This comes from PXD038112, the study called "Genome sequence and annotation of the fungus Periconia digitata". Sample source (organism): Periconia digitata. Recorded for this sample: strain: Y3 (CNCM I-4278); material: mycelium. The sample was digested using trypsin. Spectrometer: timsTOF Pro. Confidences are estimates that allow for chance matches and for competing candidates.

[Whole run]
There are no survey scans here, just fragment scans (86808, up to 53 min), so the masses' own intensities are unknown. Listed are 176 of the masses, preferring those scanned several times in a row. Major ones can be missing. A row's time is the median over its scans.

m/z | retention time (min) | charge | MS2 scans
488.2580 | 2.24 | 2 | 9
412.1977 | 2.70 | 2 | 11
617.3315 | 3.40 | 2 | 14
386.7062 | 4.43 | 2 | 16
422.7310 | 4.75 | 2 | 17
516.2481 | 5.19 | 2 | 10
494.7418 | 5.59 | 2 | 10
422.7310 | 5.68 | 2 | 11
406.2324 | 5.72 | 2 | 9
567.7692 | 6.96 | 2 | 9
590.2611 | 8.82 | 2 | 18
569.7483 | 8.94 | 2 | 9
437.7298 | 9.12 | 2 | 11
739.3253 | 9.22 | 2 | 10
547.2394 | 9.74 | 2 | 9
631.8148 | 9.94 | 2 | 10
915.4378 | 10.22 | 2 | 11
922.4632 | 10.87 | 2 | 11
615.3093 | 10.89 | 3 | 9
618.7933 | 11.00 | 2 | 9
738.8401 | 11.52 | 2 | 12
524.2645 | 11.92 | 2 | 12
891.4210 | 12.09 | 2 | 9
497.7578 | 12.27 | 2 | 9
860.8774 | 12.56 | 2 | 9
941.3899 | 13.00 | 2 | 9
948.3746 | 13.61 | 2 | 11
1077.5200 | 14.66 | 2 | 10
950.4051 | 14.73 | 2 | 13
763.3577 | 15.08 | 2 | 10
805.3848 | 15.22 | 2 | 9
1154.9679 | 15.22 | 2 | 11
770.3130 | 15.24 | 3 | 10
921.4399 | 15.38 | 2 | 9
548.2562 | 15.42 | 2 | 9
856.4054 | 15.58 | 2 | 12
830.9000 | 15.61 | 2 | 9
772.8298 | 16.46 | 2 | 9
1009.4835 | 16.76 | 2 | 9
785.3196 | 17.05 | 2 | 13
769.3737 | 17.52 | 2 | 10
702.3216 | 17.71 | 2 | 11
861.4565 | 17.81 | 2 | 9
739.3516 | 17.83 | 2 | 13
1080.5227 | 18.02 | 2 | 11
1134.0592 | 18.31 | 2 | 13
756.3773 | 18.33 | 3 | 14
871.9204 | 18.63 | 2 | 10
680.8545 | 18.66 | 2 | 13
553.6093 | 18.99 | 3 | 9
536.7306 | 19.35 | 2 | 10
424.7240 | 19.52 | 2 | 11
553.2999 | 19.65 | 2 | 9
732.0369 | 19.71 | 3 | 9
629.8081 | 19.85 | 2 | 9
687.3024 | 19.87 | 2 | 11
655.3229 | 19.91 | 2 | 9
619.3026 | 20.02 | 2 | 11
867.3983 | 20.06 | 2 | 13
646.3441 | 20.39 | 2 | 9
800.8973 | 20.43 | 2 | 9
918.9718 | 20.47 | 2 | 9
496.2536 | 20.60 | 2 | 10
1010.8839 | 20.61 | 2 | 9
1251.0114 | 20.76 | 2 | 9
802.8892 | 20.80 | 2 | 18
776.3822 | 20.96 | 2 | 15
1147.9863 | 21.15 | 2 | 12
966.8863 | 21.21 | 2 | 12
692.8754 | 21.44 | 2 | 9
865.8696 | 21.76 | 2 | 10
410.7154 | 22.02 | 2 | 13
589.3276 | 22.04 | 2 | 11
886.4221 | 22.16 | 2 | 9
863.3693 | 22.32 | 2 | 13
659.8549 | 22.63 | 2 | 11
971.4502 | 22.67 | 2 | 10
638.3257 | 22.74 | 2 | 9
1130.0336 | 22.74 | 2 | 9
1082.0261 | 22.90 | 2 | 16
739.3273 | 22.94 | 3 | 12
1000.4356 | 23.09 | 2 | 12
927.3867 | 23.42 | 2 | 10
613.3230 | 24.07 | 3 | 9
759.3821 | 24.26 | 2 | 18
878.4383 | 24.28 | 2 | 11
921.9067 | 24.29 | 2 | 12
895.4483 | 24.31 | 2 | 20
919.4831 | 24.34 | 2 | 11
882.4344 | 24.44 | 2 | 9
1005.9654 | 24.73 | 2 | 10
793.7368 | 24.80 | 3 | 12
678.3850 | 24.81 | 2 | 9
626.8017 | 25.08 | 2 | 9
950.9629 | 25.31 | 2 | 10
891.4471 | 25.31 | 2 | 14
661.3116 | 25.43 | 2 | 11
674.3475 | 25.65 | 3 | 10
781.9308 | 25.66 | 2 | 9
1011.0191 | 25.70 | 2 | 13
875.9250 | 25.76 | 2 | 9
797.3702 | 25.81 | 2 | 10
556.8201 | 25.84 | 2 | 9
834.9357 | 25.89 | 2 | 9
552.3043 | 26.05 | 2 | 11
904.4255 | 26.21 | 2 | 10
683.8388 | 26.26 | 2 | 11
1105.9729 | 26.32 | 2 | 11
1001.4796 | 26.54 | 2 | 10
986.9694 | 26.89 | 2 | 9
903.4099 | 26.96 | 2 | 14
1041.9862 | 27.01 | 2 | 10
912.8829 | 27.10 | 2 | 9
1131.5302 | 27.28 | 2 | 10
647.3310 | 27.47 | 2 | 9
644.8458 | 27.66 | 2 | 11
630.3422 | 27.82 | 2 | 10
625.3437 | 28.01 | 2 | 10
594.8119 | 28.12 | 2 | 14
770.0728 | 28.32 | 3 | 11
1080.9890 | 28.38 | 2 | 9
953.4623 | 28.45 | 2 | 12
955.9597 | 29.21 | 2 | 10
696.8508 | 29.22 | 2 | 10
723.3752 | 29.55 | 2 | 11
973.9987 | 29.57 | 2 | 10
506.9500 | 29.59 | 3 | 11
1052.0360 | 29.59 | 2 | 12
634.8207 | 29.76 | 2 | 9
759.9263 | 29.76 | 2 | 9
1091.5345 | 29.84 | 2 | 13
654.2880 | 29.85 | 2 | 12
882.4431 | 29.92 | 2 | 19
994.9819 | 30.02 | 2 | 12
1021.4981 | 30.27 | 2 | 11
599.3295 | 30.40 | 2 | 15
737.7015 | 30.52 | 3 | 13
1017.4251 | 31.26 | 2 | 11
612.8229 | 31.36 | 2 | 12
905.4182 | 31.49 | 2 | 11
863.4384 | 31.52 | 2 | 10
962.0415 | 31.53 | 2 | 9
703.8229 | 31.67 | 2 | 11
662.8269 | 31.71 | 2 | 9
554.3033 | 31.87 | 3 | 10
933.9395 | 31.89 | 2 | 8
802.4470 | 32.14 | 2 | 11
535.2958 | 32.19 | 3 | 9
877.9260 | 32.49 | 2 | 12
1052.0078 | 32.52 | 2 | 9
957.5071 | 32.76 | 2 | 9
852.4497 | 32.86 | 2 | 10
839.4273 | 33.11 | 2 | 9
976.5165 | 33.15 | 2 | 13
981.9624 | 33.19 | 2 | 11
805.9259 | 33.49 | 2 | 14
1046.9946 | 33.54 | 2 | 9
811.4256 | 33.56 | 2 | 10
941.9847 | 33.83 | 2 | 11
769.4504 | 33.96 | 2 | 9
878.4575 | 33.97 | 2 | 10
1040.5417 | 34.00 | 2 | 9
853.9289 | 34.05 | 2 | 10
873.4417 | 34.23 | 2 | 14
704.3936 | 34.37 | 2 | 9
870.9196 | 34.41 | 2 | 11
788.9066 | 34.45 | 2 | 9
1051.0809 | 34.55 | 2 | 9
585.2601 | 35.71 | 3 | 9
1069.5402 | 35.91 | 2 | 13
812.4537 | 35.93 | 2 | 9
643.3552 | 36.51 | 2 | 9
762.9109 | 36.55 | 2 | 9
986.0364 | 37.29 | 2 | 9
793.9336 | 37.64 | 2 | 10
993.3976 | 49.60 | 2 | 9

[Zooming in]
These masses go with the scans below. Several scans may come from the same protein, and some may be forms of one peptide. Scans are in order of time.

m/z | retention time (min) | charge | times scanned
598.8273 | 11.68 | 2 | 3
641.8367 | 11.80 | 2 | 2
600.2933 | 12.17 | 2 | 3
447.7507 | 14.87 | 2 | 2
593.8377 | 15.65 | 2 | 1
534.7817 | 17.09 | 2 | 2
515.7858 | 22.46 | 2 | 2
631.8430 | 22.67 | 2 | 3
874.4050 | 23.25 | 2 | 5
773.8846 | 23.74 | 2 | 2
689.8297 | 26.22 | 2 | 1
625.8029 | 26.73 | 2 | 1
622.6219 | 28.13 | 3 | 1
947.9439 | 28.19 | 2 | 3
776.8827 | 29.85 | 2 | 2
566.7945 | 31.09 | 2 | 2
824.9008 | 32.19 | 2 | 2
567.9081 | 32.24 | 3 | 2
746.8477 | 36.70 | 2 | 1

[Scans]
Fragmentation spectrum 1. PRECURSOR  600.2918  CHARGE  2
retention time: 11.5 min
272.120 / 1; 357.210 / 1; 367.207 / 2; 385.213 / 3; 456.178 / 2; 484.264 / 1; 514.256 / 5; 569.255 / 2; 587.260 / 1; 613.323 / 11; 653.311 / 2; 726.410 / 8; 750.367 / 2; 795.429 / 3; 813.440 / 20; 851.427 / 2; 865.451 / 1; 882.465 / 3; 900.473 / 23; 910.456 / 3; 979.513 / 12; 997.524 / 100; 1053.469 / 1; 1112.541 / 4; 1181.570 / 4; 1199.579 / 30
Candidate: SDPSSIVEHTK - very high, 99%
From: glutamine--fructose-6-phosphate transaminase (isomerizing) (PDIGIT_LOCUS15211, A0A9W4UTY2)
Ions assigned:
385.21 → y3
514.26 → y4
613.32 → y5
726.41 → y6
813.44 → y7
900.47 → y8
997.52 → y9
1112.54 → y10
587.26 → b6
1053.47 → b10
367.21 → y3-H2O
795.43 → y7-H2O
882.47 → y8-H2O
979.51 → y9-H2O
456.18 → b5-H2O
569.26 → b6-H2O
272.12 → a3
1199.58 → prec

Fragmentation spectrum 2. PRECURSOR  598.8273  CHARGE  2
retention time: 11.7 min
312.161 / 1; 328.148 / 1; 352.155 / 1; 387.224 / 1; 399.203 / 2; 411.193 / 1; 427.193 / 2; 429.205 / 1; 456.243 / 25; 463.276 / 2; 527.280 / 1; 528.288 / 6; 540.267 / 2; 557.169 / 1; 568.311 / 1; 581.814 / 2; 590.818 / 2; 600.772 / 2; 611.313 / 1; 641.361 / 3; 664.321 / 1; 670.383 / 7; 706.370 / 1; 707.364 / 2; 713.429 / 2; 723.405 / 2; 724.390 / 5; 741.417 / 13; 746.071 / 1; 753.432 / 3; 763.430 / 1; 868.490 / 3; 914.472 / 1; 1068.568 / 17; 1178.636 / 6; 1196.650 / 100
Candidate: KSNNLLAPPDK - high, 90%
From: glutamine--fructose-6-phosphate transaminase (isomerizing) (PDIGIT_LOCUS15211, A0A9W4UTY2)
Ions assigned:
456.24 → y4
527.28 → y5
1068.57 → y10
670.38 → b6
741.42 → b7
312.16 → b3-H2O
427.19 → b4-NH3
540.27 → b5-NH3
723.41 → b7-H2O
724.39 → b7-NH3
713.43 → a7
1196.65 → prec
429.21 → internal-SNNL

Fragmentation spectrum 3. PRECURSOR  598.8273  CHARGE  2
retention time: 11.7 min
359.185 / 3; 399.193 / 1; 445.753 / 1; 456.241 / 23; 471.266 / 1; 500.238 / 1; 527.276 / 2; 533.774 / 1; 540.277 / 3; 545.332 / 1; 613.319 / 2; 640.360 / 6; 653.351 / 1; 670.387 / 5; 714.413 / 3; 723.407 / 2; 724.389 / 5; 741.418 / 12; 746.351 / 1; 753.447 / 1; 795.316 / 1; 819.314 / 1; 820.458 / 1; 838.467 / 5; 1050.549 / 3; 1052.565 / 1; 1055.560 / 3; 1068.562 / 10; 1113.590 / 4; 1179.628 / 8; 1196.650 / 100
Same precursor as scan 2 and at about the same time. Shared peaks include that scan's b6, b7, y4, y5 and y10.
Candidate: KSNNLLAPPDK - very high, 99%
From: glutamine--fructose-6-phosphate transaminase (isomerizing) (PDIGIT_LOCUS15211, A0A9W4UTY2)
Ions assigned:
359.19 → y3
456.24 → y4
527.28 → y5
640.36 → y6
753.45 → y7
1068.56 → y10
670.39 → b6
741.42 → b7
838.47 → b8
1050.55 → b10
540.28 → b5-NH3
653.35 → b6-NH3
723.41 → b7-H2O
724.39 → b7-NH3
820.46 → b8-H2O
1196.65 → prec

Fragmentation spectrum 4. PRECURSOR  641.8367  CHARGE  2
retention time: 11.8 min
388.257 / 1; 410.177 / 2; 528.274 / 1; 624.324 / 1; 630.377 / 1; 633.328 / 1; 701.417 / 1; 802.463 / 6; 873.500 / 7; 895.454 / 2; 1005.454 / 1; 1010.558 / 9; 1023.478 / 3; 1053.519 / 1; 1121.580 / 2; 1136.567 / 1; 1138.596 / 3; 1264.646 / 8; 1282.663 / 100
Candidate: GSQHATALEGALK - very high, 99%
From: glutamine--fructose-6-phosphate transaminase (isomerizing) (PDIGIT_LOCUS15211, A0A9W4UTY2)
Ions assigned:
388.26 → y4
630.38 → y6
701.42 → y7
802.46 → y8
873.50 → y9
1010.56 → y10
410.18 → b4
1023.48 → b11
1136.57 → b12
1121.58 → y11-NH3
633.33 → prec-NH3^2+
1282.66 → prec

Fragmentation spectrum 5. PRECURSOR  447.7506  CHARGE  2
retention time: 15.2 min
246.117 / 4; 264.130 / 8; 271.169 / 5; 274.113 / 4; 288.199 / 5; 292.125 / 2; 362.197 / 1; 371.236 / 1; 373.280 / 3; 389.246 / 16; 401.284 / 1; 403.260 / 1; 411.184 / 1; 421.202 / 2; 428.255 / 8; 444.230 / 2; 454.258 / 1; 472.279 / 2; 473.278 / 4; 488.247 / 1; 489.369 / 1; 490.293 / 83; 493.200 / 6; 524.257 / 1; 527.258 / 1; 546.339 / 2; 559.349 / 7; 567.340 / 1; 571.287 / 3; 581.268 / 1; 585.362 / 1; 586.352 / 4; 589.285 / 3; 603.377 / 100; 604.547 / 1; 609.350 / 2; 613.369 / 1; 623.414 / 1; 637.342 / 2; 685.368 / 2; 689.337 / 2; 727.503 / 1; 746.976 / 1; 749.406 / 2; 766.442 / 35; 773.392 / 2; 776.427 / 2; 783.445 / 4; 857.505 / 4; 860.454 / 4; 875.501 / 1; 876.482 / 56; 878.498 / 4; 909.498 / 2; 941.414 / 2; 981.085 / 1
Candidate: QYITTIR - high, 95%
From: glutamine--fructose-6-phosphate transaminase (isomerizing) (PDIGIT_LOCUS15211, A0A9W4UTY2)
Ions assigned:
288.20 → y2
389.25 → y3
490.29 → y4
603.38 → y5
766.44 → y6
292.13 → b2
271.17 → y2-NH3
371.24 → y3-H2O
472.28 → y4-H2O
585.36 → y5-H2O
586.35 → y5-NH3
749.41 → y6-NH3
274.11 → b2-H2O
488.25 → b4-H2O
589.29 → b5-H2O
264.13 → a2

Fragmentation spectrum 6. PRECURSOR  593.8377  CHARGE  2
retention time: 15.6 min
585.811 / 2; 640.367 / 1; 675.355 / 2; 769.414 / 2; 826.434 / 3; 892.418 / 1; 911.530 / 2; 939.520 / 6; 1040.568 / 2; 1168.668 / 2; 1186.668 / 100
Candidate: REQIIEGLTK - high, 90%
From: glutamine--fructose-6-phosphate transaminase (isomerizing) (PDIGIT_LOCUS15211, A0A9W4UTY2)
Ions assigned:
640.37 → b5
769.41 → b6
826.43 → b7
939.52 → b8
1040.57 → b9
1186.67 → prec

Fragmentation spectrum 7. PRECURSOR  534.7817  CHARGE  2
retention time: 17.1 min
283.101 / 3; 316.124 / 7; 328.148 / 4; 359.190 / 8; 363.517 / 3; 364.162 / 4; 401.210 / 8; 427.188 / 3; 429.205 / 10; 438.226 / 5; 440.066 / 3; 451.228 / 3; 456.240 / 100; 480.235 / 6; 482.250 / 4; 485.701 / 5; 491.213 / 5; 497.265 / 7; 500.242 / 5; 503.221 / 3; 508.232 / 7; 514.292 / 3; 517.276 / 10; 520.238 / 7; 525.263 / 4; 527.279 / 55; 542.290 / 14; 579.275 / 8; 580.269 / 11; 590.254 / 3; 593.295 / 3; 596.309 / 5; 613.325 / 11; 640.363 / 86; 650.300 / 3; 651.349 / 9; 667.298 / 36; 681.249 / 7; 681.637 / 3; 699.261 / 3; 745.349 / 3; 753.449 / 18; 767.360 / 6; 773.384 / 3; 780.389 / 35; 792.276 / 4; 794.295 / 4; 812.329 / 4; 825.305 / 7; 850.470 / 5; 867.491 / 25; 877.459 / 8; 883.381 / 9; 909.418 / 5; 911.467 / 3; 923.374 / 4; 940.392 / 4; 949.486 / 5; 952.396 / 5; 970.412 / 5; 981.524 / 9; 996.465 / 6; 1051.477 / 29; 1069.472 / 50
Against scan 2, this peptide measures about 128.09 Da lighter. Shared peaks include that scan's y4 and y5. Moved by the same mass: that scan's b6 to 542.29 (b5 here), b7 to 613.33 (b6 here).
Candidate: SNNLLAPPDK - very high, 99%
From: glutamine--fructose-6-phosphate transaminase (isomerizing) (PDIGIT_LOCUS15211, A0A9W4UTY2)
Ions assigned:
359.19 → y3
456.24 → y4
527.28 → y5
640.36 → y6
753.45 → y7
867.49 → y8
981.52 → y9
316.12 → b3
429.21 → b4
542.29 → b5
613.33 → b6
438.23 → y4-H2O
850.47 → y8-NH3
525.26 → b5-NH3
596.31 → b6-NH3
401.21 → a4
514.29 → a5

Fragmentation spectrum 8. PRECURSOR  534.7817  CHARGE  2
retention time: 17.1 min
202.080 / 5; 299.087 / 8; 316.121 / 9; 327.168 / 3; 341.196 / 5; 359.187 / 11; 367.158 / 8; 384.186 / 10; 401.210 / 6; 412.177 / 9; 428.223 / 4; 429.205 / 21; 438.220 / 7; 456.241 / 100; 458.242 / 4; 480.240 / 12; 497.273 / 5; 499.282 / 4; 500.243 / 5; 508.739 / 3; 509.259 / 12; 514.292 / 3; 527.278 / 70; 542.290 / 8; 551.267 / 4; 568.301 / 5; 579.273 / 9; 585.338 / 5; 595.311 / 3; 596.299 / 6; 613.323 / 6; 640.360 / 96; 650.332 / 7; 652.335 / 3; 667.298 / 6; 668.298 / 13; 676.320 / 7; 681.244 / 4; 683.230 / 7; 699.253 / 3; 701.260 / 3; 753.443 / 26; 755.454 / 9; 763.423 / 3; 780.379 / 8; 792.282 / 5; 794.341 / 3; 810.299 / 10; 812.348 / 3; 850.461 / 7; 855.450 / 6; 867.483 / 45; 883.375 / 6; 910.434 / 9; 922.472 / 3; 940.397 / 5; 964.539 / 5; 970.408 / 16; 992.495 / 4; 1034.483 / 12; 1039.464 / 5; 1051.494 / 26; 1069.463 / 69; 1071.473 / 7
The same precursor as scan 7 and at about the same time. Shared peaks include that scan's b5, b6, y3, y4, y5, y6, y7 and y8.
Candidate: SNNLLAPPDK - very high, 99%
From: glutamine--fructose-6-phosphate transaminase (isomerizing) (PDIGIT_LOCUS15211, A0A9W4UTY2)
Ions assigned:
359.19 → y3
456.24 → y4
527.28 → y5
640.36 → y6
753.44 → y7
867.48 → y8
202.08 → b2
316.12 → b3
429.21 → b4
542.29 → b5
613.32 → b6
850.46 → y8-NH3
412.18 → b4-NH3
595.31 → b6-H2O
596.30 → b6-NH3
401.21 → a4
514.29 → a5

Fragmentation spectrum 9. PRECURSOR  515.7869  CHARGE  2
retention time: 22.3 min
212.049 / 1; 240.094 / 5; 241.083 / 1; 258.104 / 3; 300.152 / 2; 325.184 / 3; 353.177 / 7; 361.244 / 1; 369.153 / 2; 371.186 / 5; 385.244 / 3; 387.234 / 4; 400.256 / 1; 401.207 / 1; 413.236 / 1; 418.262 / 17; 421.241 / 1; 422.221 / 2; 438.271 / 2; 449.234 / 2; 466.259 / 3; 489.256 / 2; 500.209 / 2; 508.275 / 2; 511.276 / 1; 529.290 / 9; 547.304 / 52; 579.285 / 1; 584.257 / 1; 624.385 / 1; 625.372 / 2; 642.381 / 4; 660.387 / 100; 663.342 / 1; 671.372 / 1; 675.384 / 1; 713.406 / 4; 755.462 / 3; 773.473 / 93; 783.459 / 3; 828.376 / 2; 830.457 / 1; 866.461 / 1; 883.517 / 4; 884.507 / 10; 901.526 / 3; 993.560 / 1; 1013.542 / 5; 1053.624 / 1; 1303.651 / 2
Candidate: EQIIEGLTK - very high, 99%
From: glutamine--fructose-6-phosphate transaminase (isomerizing) (PDIGIT_LOCUS15211, A0A9W4UTY2)
Ions assigned:
361.24 → y3
418.26 → y4
547.30 → y5
660.39 → y6
773.47 → y7
387.23 → y7^2+
901.53 → y8
258.10 → b2
371.19 → b3
400.26 → y4-H2O
529.29 → y5-H2O
642.38 → y6-H2O
755.46 → y7-H2O
883.52 → y8-H2O
884.51 → y8-NH3
240.09 → b2-H2O
241.08 → b2-NH3
353.18 → b3-H2O
466.26 → b4-H2O
866.46 → b8-H2O
300.15 → internal-IEG
413.24 → internal-IIEG

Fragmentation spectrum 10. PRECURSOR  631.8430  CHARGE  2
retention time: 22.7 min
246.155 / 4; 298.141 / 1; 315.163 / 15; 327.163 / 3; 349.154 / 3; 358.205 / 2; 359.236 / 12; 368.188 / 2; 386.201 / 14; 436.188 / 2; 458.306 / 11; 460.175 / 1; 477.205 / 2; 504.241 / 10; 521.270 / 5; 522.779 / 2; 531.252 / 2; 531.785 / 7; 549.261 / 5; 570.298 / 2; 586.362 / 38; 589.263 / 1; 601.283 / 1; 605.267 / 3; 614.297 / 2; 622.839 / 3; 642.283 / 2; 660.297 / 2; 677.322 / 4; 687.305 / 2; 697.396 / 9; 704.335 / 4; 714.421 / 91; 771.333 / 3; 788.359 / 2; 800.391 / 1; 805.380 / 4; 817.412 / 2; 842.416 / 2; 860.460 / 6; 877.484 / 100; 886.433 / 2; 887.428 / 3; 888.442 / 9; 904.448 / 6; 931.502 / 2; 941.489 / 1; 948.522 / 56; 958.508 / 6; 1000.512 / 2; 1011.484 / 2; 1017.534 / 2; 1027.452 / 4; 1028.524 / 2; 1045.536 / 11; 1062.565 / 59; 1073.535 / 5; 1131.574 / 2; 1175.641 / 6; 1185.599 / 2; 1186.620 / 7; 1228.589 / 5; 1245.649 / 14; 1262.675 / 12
Candidate: SLNAYQQVIAR - very high, 99%
From: glutamine--fructose-6-phosphate transaminase (isomerizing) (PDIGIT_LOCUS15211, A0A9W4UTY2)
Ions assigned:
246.16 → y2
359.24 → y3
458.31 → y4
586.36 → y5
714.42 → y6
877.48 → y7
948.52 → y8
1062.57 → y9
531.79 → y9^2+
1175.64 → y10
315.16 → b3
386.20 → b4
549.26 → b5
677.32 → b6
805.38 → b7
904.45 → b8
1017.53 → b9
697.40 → y6-NH3
860.46 → y7-NH3
931.50 → y8-NH3
1045.54 → y9-NH3
298.14 → b3-NH3
368.19 → b4-H2O
531.25 → b5-H2O
660.30 → b6-NH3
788.36 → b7-NH3
886.43 → b8-H2O
887.43 → b8-NH3
1000.51 → b9-NH3
358.21 → a4
521.27 → a5
622.84 → prec-H2O^2+
1262.68 → prec
477.21 → internal-NAYQ

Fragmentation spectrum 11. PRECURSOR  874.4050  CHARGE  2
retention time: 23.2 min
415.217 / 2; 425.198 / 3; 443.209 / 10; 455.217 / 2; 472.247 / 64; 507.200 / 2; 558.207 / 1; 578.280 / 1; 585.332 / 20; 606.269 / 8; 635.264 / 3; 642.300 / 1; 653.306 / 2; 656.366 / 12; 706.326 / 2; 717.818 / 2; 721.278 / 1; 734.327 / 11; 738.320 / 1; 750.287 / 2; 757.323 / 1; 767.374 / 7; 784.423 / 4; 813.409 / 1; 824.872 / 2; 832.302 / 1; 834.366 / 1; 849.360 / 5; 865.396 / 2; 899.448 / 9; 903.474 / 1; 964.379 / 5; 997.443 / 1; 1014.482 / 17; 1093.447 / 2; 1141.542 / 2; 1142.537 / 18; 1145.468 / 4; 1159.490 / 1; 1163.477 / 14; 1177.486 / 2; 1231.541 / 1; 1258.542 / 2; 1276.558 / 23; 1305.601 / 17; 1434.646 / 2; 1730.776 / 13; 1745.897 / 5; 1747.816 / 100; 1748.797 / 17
Candidate: VDVEYQDDQALPAER - very high, 99%
From: glutamine--fructose-6-phosphate transaminase (isomerizing) (PDIGIT_LOCUS15211, A0A9W4UTY2)
Ions assigned:
472.25 → y4
585.33 → y5
656.37 → y6
784.42 → y7
899.45 → y8
1014.48 → y9
1142.54 → y10
1305.60 → y11
653.31 → y11^2+
1434.65 → y12
717.82 → y12^2+
824.87 → y14^2+
443.21 → b4
606.27 → b5
734.33 → b6
849.36 → b7
964.38 → b8
1163.48 → b10
1276.56 → b11
455.22 → y4-NH3
997.44 → y9-NH3
425.20 → b4-H2O
1145.47 → b10-H2O
1258.54 → b11-H2O
415.22 → a4
578.28 → a5
865.40 → prec-H2O^2+

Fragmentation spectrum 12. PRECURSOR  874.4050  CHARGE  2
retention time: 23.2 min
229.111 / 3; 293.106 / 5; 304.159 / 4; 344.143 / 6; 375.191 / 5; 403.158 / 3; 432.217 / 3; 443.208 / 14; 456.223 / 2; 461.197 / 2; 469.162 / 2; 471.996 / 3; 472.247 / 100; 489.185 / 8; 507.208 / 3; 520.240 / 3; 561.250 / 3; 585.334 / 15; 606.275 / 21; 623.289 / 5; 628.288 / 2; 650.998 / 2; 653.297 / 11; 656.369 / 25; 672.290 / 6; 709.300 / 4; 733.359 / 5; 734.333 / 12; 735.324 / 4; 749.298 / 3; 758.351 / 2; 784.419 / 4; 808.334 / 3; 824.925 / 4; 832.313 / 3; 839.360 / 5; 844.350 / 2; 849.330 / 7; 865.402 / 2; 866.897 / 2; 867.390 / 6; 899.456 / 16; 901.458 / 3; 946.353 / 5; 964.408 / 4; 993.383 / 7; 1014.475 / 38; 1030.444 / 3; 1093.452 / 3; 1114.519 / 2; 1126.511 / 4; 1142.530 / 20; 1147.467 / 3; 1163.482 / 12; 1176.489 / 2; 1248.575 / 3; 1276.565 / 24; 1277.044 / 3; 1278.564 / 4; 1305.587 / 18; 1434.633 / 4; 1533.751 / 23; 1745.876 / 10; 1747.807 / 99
Same precursor as scan 11 and at about the same time. The peaks in common include scan 11's y6, y7, y8, y9, y10, y11, y11^2+ and y12.
Candidate: VDVEYQDDQALPAER - very high, 99%
From: glutamine--fructose-6-phosphate transaminase (isomerizing) (PDIGIT_LOCUS15211, A0A9W4UTY2)
Ions assigned:
304.16 → y2
375.19 → y3
472.25 → y4
585.33 → y5
656.37 → y6
784.42 → y7
899.46 → y8
1014.48 → y9
1142.53 → y10
1305.59 → y11
653.30 → y11^2+
1434.63 → y12
443.21 → b4
606.28 → b5
734.33 → b6
964.41 → b8
1163.48 → b10
1276.57 → b11
709.30 → y12-NH3^2+
758.35 → y13-H2O^2+
832.31 → b7-NH3
946.35 → b8-H2O
865.40 → prec-H2O^2+
1747.81 → prec
344.14 → internal-DVE
507.21 → internal-DVEY

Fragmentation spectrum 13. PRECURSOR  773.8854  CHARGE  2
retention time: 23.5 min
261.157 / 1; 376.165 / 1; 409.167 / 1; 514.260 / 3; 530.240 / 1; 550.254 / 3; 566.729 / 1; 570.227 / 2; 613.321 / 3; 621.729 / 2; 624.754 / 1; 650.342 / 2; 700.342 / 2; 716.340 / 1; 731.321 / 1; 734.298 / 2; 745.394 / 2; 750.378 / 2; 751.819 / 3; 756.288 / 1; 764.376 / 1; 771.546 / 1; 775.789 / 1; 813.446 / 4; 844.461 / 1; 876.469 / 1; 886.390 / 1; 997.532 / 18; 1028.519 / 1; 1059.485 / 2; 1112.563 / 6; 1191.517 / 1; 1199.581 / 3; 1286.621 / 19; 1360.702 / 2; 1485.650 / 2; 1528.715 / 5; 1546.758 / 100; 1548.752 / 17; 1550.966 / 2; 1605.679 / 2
Against scan 1, this peptide measures about 347.19 Da heavier. Shared peaks include scan 1's y4, y5, y7, y9 and y10.
Candidate: FLSSDPSSIVEHTK - very high, 99%
From: glutamine--fructose-6-phosphate transaminase (isomerizing) (PDIGIT_LOCUS15211, A0A9W4UTY2)
Ions assigned:
514.26 → y4
613.32 → y5
813.45 → y7
997.53 → y9
1112.56 → y10
1199.58 → y11
1286.62 → y12
261.16 → b2
550.25 → b5

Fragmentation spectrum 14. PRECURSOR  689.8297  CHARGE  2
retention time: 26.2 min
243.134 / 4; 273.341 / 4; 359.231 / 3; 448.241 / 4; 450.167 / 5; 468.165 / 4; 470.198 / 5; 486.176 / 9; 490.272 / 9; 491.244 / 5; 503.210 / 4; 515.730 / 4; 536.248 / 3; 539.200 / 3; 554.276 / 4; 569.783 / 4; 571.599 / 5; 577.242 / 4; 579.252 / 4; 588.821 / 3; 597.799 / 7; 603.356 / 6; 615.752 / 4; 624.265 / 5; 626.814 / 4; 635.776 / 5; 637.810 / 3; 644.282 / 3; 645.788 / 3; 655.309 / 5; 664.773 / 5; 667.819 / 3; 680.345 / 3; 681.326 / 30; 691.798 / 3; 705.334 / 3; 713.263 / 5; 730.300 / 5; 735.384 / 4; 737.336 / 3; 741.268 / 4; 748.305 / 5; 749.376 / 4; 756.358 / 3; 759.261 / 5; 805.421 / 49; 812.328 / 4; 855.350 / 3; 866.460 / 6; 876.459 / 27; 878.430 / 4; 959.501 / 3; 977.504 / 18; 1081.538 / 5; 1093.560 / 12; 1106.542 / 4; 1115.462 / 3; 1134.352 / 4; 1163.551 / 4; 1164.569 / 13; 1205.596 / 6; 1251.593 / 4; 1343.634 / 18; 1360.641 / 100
Candidate: QSGETADSLMALR - very high, 99%
From: glutamine--fructose-6-phosphate transaminase (isomerizing) (PDIGIT_LOCUS15211, A0A9W4UTY2)
Ions assigned:
359.23 → y3
490.27 → y4
603.36 → y5
805.42 → y7
876.46 → y8
977.50 → y9
1106.54 → y10
1163.55 → y11
503.21 → b5
959.50 → y9-H2O
486.18 → b5-NH3
759.26 → b8-NH3
681.33 → prec-NH3^2+

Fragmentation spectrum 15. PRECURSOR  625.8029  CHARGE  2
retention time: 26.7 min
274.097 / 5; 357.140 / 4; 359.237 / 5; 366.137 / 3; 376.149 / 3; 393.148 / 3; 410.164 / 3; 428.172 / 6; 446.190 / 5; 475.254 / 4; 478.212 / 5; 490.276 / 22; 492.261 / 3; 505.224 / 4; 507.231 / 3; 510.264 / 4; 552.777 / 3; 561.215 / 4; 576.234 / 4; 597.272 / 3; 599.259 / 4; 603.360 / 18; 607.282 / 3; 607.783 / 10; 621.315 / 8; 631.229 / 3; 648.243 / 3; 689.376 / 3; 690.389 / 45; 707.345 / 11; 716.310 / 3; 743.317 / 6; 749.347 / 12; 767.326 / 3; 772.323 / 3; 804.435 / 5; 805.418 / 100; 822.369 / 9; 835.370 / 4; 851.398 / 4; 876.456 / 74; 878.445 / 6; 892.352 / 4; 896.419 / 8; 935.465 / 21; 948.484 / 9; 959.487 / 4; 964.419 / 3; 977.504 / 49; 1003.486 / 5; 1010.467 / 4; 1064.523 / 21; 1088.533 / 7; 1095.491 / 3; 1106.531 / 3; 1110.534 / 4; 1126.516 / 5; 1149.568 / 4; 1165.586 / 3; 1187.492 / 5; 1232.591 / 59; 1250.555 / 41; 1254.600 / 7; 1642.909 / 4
Relative to scan 14, the neutral mass is about 128.05 Da lighter. Recurring here: scan 14's y3, y4, y5, y7, y8, y9 and y10.
Candidate: SGETADSLMALR - very high, 99%
From: glutamine--fructose-6-phosphate transaminase (isomerizing) (PDIGIT_LOCUS15211, A0A9W4UTY2)
Ions assigned:
359.24 → y3
490.28 → y4
603.36 → y5
690.39 → y6
805.42 → y7
876.46 → y8
977.50 → y9
1106.53 → y10
274.10 → b3
446.19 → b5
561.22 → b6
648.24 → b7
892.35 → b9
959.49 → y9-H2O
1088.53 → y10-H2O
357.14 → b4-H2O
428.17 → b5-H2O
743.32 → b8-H2O

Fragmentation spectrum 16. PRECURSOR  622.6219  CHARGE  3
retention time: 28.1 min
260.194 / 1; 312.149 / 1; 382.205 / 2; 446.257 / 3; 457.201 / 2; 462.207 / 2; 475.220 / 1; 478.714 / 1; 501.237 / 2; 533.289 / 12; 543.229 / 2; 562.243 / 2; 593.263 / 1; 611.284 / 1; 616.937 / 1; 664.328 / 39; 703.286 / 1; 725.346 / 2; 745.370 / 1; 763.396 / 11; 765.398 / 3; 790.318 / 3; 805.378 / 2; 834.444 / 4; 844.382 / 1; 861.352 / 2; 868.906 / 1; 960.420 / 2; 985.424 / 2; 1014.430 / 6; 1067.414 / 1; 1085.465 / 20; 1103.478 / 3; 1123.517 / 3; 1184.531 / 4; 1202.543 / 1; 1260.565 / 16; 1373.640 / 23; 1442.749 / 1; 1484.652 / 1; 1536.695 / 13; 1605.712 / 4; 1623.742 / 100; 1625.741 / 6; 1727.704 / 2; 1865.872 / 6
Candidate: EISYLHC[+57.0215]EAVMSGELK - very high, 99%
From: glutamine--fructose-6-phosphate transaminase (isomerizing) (PDIGIT_LOCUS15211, A0A9W4UTY2)
Ions assigned:
260.19 → y2
446.26 → y4
533.29 → y5
664.33 → y6
763.40 → y7
382.21 → y7^2+
834.44 → y8
1123.52 → y10
1260.57 → y11
1373.64 → y12
1536.70 → y13
1623.74 → y14
868.91 → y15^2+
1103.48 → b9
1202.54 → b10
1605.71 → y14-H2O
312.15 → b3-H2O
475.22 → b4-H2O
725.35 → b6-H2O
1014.43 → b8-H2O
1085.47 → b9-H2O
543.23 → b9-H2O^2+
1184.53 → b10-H2O
1865.87 → prec

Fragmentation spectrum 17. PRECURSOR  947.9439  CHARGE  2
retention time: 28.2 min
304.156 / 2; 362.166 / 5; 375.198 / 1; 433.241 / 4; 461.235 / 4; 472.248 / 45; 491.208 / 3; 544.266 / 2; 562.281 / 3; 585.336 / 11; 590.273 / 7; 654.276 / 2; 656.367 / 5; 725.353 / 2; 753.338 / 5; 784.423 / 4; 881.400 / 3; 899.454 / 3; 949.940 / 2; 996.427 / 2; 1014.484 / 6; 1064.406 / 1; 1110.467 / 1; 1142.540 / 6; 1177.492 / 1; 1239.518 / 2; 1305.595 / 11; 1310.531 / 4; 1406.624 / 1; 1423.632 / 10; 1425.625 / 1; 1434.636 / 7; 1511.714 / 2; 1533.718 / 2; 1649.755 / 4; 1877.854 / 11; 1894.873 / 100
Relative to scan 11, this peptide measures about 147.08 Da heavier. Shared peaks include scan 11's y5, y6, y7, y8, y9, y10, y11 and y12. Moved by the same mass: scan 11's b4 to 590.27 (b5 here), b5 to 753.34 (b6 here), b6 to 881.40 (b7 here), b7 to 996.43 (b8 here), b10 to 1310.53 (b11 here).
Candidate: FVDVEYQDDQALPAER - very high, 99%
From: glutamine--fructose-6-phosphate transaminase (isomerizing) (PDIGIT_LOCUS15211, A0A9W4UTY2)
Ions assigned:
304.16 → y2
375.20 → y3
472.25 → y4
585.34 → y5
656.37 → y6
784.42 → y7
899.45 → y8
1014.48 → y9
1142.54 → y10
1305.60 → y11
1434.64 → y12
1533.72 → y13
362.17 → b3
461.24 → b4
590.27 → b5
753.34 → b6
881.40 → b7
996.43 → b8
1239.52 → b10
1310.53 → b11
1423.63 → b12
1406.62 → b12-NH3
433.24 → a4
562.28 → a5
1894.87 → prec

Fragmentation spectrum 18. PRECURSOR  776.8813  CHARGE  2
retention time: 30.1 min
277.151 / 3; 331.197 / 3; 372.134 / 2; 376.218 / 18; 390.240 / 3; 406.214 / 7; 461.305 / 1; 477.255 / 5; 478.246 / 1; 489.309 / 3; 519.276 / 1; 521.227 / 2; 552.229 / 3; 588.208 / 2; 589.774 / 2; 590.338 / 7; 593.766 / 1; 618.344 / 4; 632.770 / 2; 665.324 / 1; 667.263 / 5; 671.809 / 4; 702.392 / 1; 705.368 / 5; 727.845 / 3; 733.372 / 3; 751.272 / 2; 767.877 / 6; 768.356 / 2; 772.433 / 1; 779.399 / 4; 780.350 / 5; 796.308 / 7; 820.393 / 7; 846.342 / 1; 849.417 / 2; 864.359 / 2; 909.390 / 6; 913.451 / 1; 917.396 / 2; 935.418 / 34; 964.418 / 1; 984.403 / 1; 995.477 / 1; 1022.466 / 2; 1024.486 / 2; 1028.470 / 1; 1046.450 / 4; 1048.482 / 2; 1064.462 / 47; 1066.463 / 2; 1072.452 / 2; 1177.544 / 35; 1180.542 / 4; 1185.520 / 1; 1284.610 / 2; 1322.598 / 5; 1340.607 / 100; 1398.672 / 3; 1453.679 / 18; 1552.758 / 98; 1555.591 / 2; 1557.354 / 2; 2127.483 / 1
Candidate: VLYLEDDDIAHIH - very high, 99%
From: glutamine--fructose-6-phosphate transaminase (isomerizing) (PDIGIT_LOCUS15211, A0A9W4UTY2)
Ions assigned:
406.21 → y3
477.26 → y4
590.34 → y5
705.37 → y6
820.39 → y7
935.42 → y8
1064.46 → y9
1177.54 → y10
1340.61 → y11
1453.68 → y12
376.22 → b3
489.31 → b4
618.34 → b5
733.37 → b6
1284.61 → b11
917.40 → y8-H2O
1046.45 → y9-H2O
1322.60 → y11-H2O
767.88 → prec-H2O^2+
1552.76 → prec
277.15 → internal-LY
390.24 → internal-LYL
519.28 → internal-LYLE

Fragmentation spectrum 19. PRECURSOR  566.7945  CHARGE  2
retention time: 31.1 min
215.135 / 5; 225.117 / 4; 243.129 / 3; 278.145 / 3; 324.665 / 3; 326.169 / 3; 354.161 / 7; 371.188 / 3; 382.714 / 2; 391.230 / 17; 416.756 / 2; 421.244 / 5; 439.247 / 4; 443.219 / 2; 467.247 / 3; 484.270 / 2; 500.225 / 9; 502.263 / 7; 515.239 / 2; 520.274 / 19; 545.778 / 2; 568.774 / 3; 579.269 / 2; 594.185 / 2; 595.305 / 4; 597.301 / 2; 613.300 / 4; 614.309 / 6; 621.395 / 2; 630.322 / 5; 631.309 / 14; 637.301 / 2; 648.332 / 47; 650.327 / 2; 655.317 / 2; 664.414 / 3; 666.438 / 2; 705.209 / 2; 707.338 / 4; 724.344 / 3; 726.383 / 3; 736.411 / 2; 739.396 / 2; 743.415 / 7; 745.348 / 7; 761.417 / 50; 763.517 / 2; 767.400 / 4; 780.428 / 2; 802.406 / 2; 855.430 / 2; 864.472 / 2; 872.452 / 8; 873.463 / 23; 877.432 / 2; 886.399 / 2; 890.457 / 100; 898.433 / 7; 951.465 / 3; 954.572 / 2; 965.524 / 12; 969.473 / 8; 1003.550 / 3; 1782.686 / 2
Candidate: EIELQEIMK - very high, 99%
From: glutamine--fructose-6-phosphate transaminase (isomerizing) (PDIGIT_LOCUS15211, A0A9W4UTY2)
Ions assigned:
278.15 → y2
391.23 → y3
520.27 → y4
648.33 → y5
324.67 → y5^2+
761.42 → y6
890.46 → y7
1003.55 → y8
243.13 → b2
855.43 → b7
502.26 → y4-H2O
630.32 → y5-H2O
631.31 → y5-NH3
743.42 → y6-H2O
872.45 → y7-H2O
225.12 → b2-H2O
354.16 → b3-H2O
467.25 → b4-H2O
595.31 → b5-H2O
724.34 → b6-H2O
215.14 → a2
371.19 → internal-ELQ
484.27 → internal-IELQ

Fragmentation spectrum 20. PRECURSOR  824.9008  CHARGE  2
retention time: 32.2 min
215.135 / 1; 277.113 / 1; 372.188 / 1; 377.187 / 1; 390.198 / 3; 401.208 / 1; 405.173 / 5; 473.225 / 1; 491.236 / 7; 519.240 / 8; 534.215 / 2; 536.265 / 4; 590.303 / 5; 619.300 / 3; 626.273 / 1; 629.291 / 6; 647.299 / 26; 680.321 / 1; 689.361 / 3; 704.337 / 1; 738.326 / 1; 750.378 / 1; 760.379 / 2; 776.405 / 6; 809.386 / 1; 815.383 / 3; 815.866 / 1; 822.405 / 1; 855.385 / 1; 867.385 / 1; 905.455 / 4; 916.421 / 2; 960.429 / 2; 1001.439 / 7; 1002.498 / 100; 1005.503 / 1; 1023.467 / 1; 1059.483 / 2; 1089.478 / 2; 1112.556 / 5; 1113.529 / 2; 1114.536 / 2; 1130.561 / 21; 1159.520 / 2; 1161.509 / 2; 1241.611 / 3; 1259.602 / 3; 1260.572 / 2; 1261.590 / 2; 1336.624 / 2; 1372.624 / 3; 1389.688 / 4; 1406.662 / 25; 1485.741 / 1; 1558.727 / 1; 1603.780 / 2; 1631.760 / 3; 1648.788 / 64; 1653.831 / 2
Candidate: EIFEQPESVVNAMR - very high, 99%
From: glutamine--fructose-6-phosphate transaminase (isomerizing) (PDIGIT_LOCUS15211, A0A9W4UTY2)
Ions assigned:
377.19 → y3
491.24 → y4
590.30 → y5
689.36 → y6
776.41 → y7
905.46 → y8
1002.50 → y9
1130.56 → y10
1259.60 → y11
1406.66 → y12
760.38 → y13^2+
390.20 → b3
519.24 → b4
647.30 → b5
960.43 → b8
1059.48 → b9
473.23 → y4-H2O
1112.56 → y10-H2O
1113.53 → y10-NH3
372.19 → b3-H2O
629.29 → b5-H2O
855.39 → b7-H2O
215.14 → a2
619.30 → a5
1648.79 → prec
405.17 → internal-FEQ
1114.54 → y10-NH3 iso1

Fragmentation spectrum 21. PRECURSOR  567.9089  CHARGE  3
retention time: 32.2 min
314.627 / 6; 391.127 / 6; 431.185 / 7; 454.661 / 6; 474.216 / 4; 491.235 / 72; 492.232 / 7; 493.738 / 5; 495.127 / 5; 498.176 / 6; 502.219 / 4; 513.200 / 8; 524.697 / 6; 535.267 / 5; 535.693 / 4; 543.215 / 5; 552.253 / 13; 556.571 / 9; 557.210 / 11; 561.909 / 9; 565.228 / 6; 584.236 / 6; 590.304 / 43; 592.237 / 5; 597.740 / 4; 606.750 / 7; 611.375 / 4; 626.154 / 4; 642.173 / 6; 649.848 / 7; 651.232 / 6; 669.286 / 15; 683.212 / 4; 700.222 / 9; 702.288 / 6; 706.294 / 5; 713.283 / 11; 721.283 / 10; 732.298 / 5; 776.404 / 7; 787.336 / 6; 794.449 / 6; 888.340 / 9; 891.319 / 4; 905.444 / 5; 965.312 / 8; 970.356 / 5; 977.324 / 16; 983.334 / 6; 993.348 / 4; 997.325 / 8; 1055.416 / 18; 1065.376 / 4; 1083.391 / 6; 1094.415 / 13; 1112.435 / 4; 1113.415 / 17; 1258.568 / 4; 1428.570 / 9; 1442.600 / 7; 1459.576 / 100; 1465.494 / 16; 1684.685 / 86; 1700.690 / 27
Candidate: EIFEQPESVVNAMR, carrying an iron(III) ion in place of three protons (+52.911 Da) at an undetermined site - low, 40%
From: glutamine--fructose-6-phosphate transaminase (isomerizing) (PDIGIT_LOCUS15211, A0A9W4UTY2), if the peptide is right
Ions assigned:
491.24 → y4
590.30 → y5
776.40 → y7
1055.42 → y9
592.24 → y10^2+
1459.58 → y12
721.28 → y12-H2O^2+

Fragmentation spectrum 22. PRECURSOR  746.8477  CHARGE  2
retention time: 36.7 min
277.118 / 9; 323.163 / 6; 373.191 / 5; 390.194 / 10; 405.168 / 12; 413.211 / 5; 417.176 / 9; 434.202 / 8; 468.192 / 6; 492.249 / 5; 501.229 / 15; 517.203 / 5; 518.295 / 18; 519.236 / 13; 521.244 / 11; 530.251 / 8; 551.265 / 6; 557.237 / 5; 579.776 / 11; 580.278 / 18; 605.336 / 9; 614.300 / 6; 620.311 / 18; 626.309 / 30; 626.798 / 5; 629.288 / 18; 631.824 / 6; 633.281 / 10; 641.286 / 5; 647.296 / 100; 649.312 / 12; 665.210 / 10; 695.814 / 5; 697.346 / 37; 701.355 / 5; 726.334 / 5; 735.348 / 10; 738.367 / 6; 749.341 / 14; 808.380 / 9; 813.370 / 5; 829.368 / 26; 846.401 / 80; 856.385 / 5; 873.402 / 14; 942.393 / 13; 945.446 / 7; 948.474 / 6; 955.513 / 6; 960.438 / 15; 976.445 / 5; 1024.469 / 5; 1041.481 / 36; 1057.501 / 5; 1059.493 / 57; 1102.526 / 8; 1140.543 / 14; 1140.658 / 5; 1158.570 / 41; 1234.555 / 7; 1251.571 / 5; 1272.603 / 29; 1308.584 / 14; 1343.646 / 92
Against scan 20, the neutral mass is about 156.11 Da lighter. Recurring here: that scan's b4, b5, b8 and b9. Shifted by that mass: that scan's y5 to 434.20 (y4 here), y7 to 620.31 (y6 here), y8 to 749.34 (y7 here), y9 to 846.40 (y8 here).
Candidate: EIFEQPESVVNAM - very high, 99%
From: glutamine--fructose-6-phosphate transaminase (isomerizing) (PDIGIT_LOCUS15211, A0A9W4UTY2)
Ions assigned:
434.20 → y4
620.31 → y6
749.34 → y7
846.40 → y8
519.24 → b4
647.30 → b5
873.40 → b7
960.44 → b8
1059.49 → b9
1158.57 → b10
1272.60 → b11
1343.65 → b12
417.18 → y4-NH3
829.37 → y8-NH3
501.23 → b4-H2O
629.29 → b5-H2O
726.33 → b6-H2O
856.39 → b7-NH3
1041.48 → b9-H2O
1140.54 → b10-H2O
277.12 → internal-FE
626.31 → internal-PESVVN

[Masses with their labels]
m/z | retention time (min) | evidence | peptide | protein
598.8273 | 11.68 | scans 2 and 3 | KSNNLLAPPDK | glutamine--fructose-6-phosphate transaminase (isomerizing) (A0A9W4UTY2)
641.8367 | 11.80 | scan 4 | GSQHATALEGALK | glutamine--fructose-6-phosphate transaminase (isomerizing) (A0A9W4UTY2)
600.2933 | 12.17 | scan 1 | SDPSSIVEHTK | glutamine--fructose-6-phosphate transaminase (isomerizing) (A0A9W4UTY2)
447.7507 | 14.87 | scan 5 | QYITTIR | glutamine--fructose-6-phosphate transaminase (isomerizing) (A0A9W4UTY2)
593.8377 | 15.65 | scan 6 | REQIIEGLTK | glutamine--fructose-6-phosphate transaminase (isomerizing) (A0A9W4UTY2)
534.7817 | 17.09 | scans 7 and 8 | SNNLLAPPDK | glutamine--fructose-6-phosphate transaminase (isomerizing) (A0A9W4UTY2)
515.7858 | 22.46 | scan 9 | EQIIEGLTK | glutamine--fructose-6-phosphate transaminase (isomerizing) (A0A9W4UTY2)
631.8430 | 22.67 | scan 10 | SLNAYQQVIAR | glutamine--fructose-6-phosphate transaminase (isomerizing) (A0A9W4UTY2)
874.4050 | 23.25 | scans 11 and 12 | VDVEYQDDQALPAER | glutamine--fructose-6-phosphate transaminase (isomerizing) (A0A9W4UTY2)
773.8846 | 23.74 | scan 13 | FLSSDPSSIVEHTK | glutamine--fructose-6-phosphate transaminase (isomerizing) (A0A9W4UTY2)
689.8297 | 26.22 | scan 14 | QSGETADSLMALR | glutamine--fructose-6-phosphate transaminase (isomerizing) (A0A9W4UTY2)
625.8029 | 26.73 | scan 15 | SGETADSLMALR | glutamine--fructose-6-phosphate transaminase (isomerizing) (A0A9W4UTY2)
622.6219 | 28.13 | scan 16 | EISYLHC[+57.0215]EAVMSGELK | glutamine--fructose-6-phosphate transaminase (isomerizing) (A0A9W4UTY2)
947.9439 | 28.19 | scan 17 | FVDVEYQDDQALPAER | glutamine--fructose-6-phosphate transaminase (isomerizing) (A0A9W4UTY2)
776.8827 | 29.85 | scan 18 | VLYLEDDDIAHIH | glutamine--fructose-6-phosphate transaminase (isomerizing) (A0A9W4UTY2)
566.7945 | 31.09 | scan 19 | EIELQEIMK | glutamine--fructose-6-phosphate transaminase (isomerizing) (A0A9W4UTY2)
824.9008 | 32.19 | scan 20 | EIFEQPESVVNAMR | glutamine--fructose-6-phosphate transaminase (isomerizing) (A0A9W4UTY2)
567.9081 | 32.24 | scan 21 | EIFEQPESVVNAMR with an iron(III) ion in place of three protons (+52.911 Da); the site is not settled (only a guess) | glutamine--fructose-6-phosphate transaminase (isomerizing) (A0A9W4UTY2), if the peptide is right
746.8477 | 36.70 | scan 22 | EIFEQPESVVNAM | glutamine--fructose-6-phosphate transaminase (isomerizing) (A0A9W4UTY2)

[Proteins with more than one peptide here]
- Scans 1, 2, 3, 4, 5, 6, 7, 8, 9, 10, 11, 12, 13, 14, 15, 16, 17, 18, 19, 20 and 22: 18 peptides of glutamine--fructose-6-phosphate transaminase (isomerizing) (PDIGIT_LOCUS15211, A0A9W4UTY2). These scans cover residues 211-226, 235-245, 269-282, 284-296, 321-329, 339-352, 369-375, 433-445, 514-523, 557-569, 572-587 and 613-623 of its 692 residues. Scan 21 may belong here too.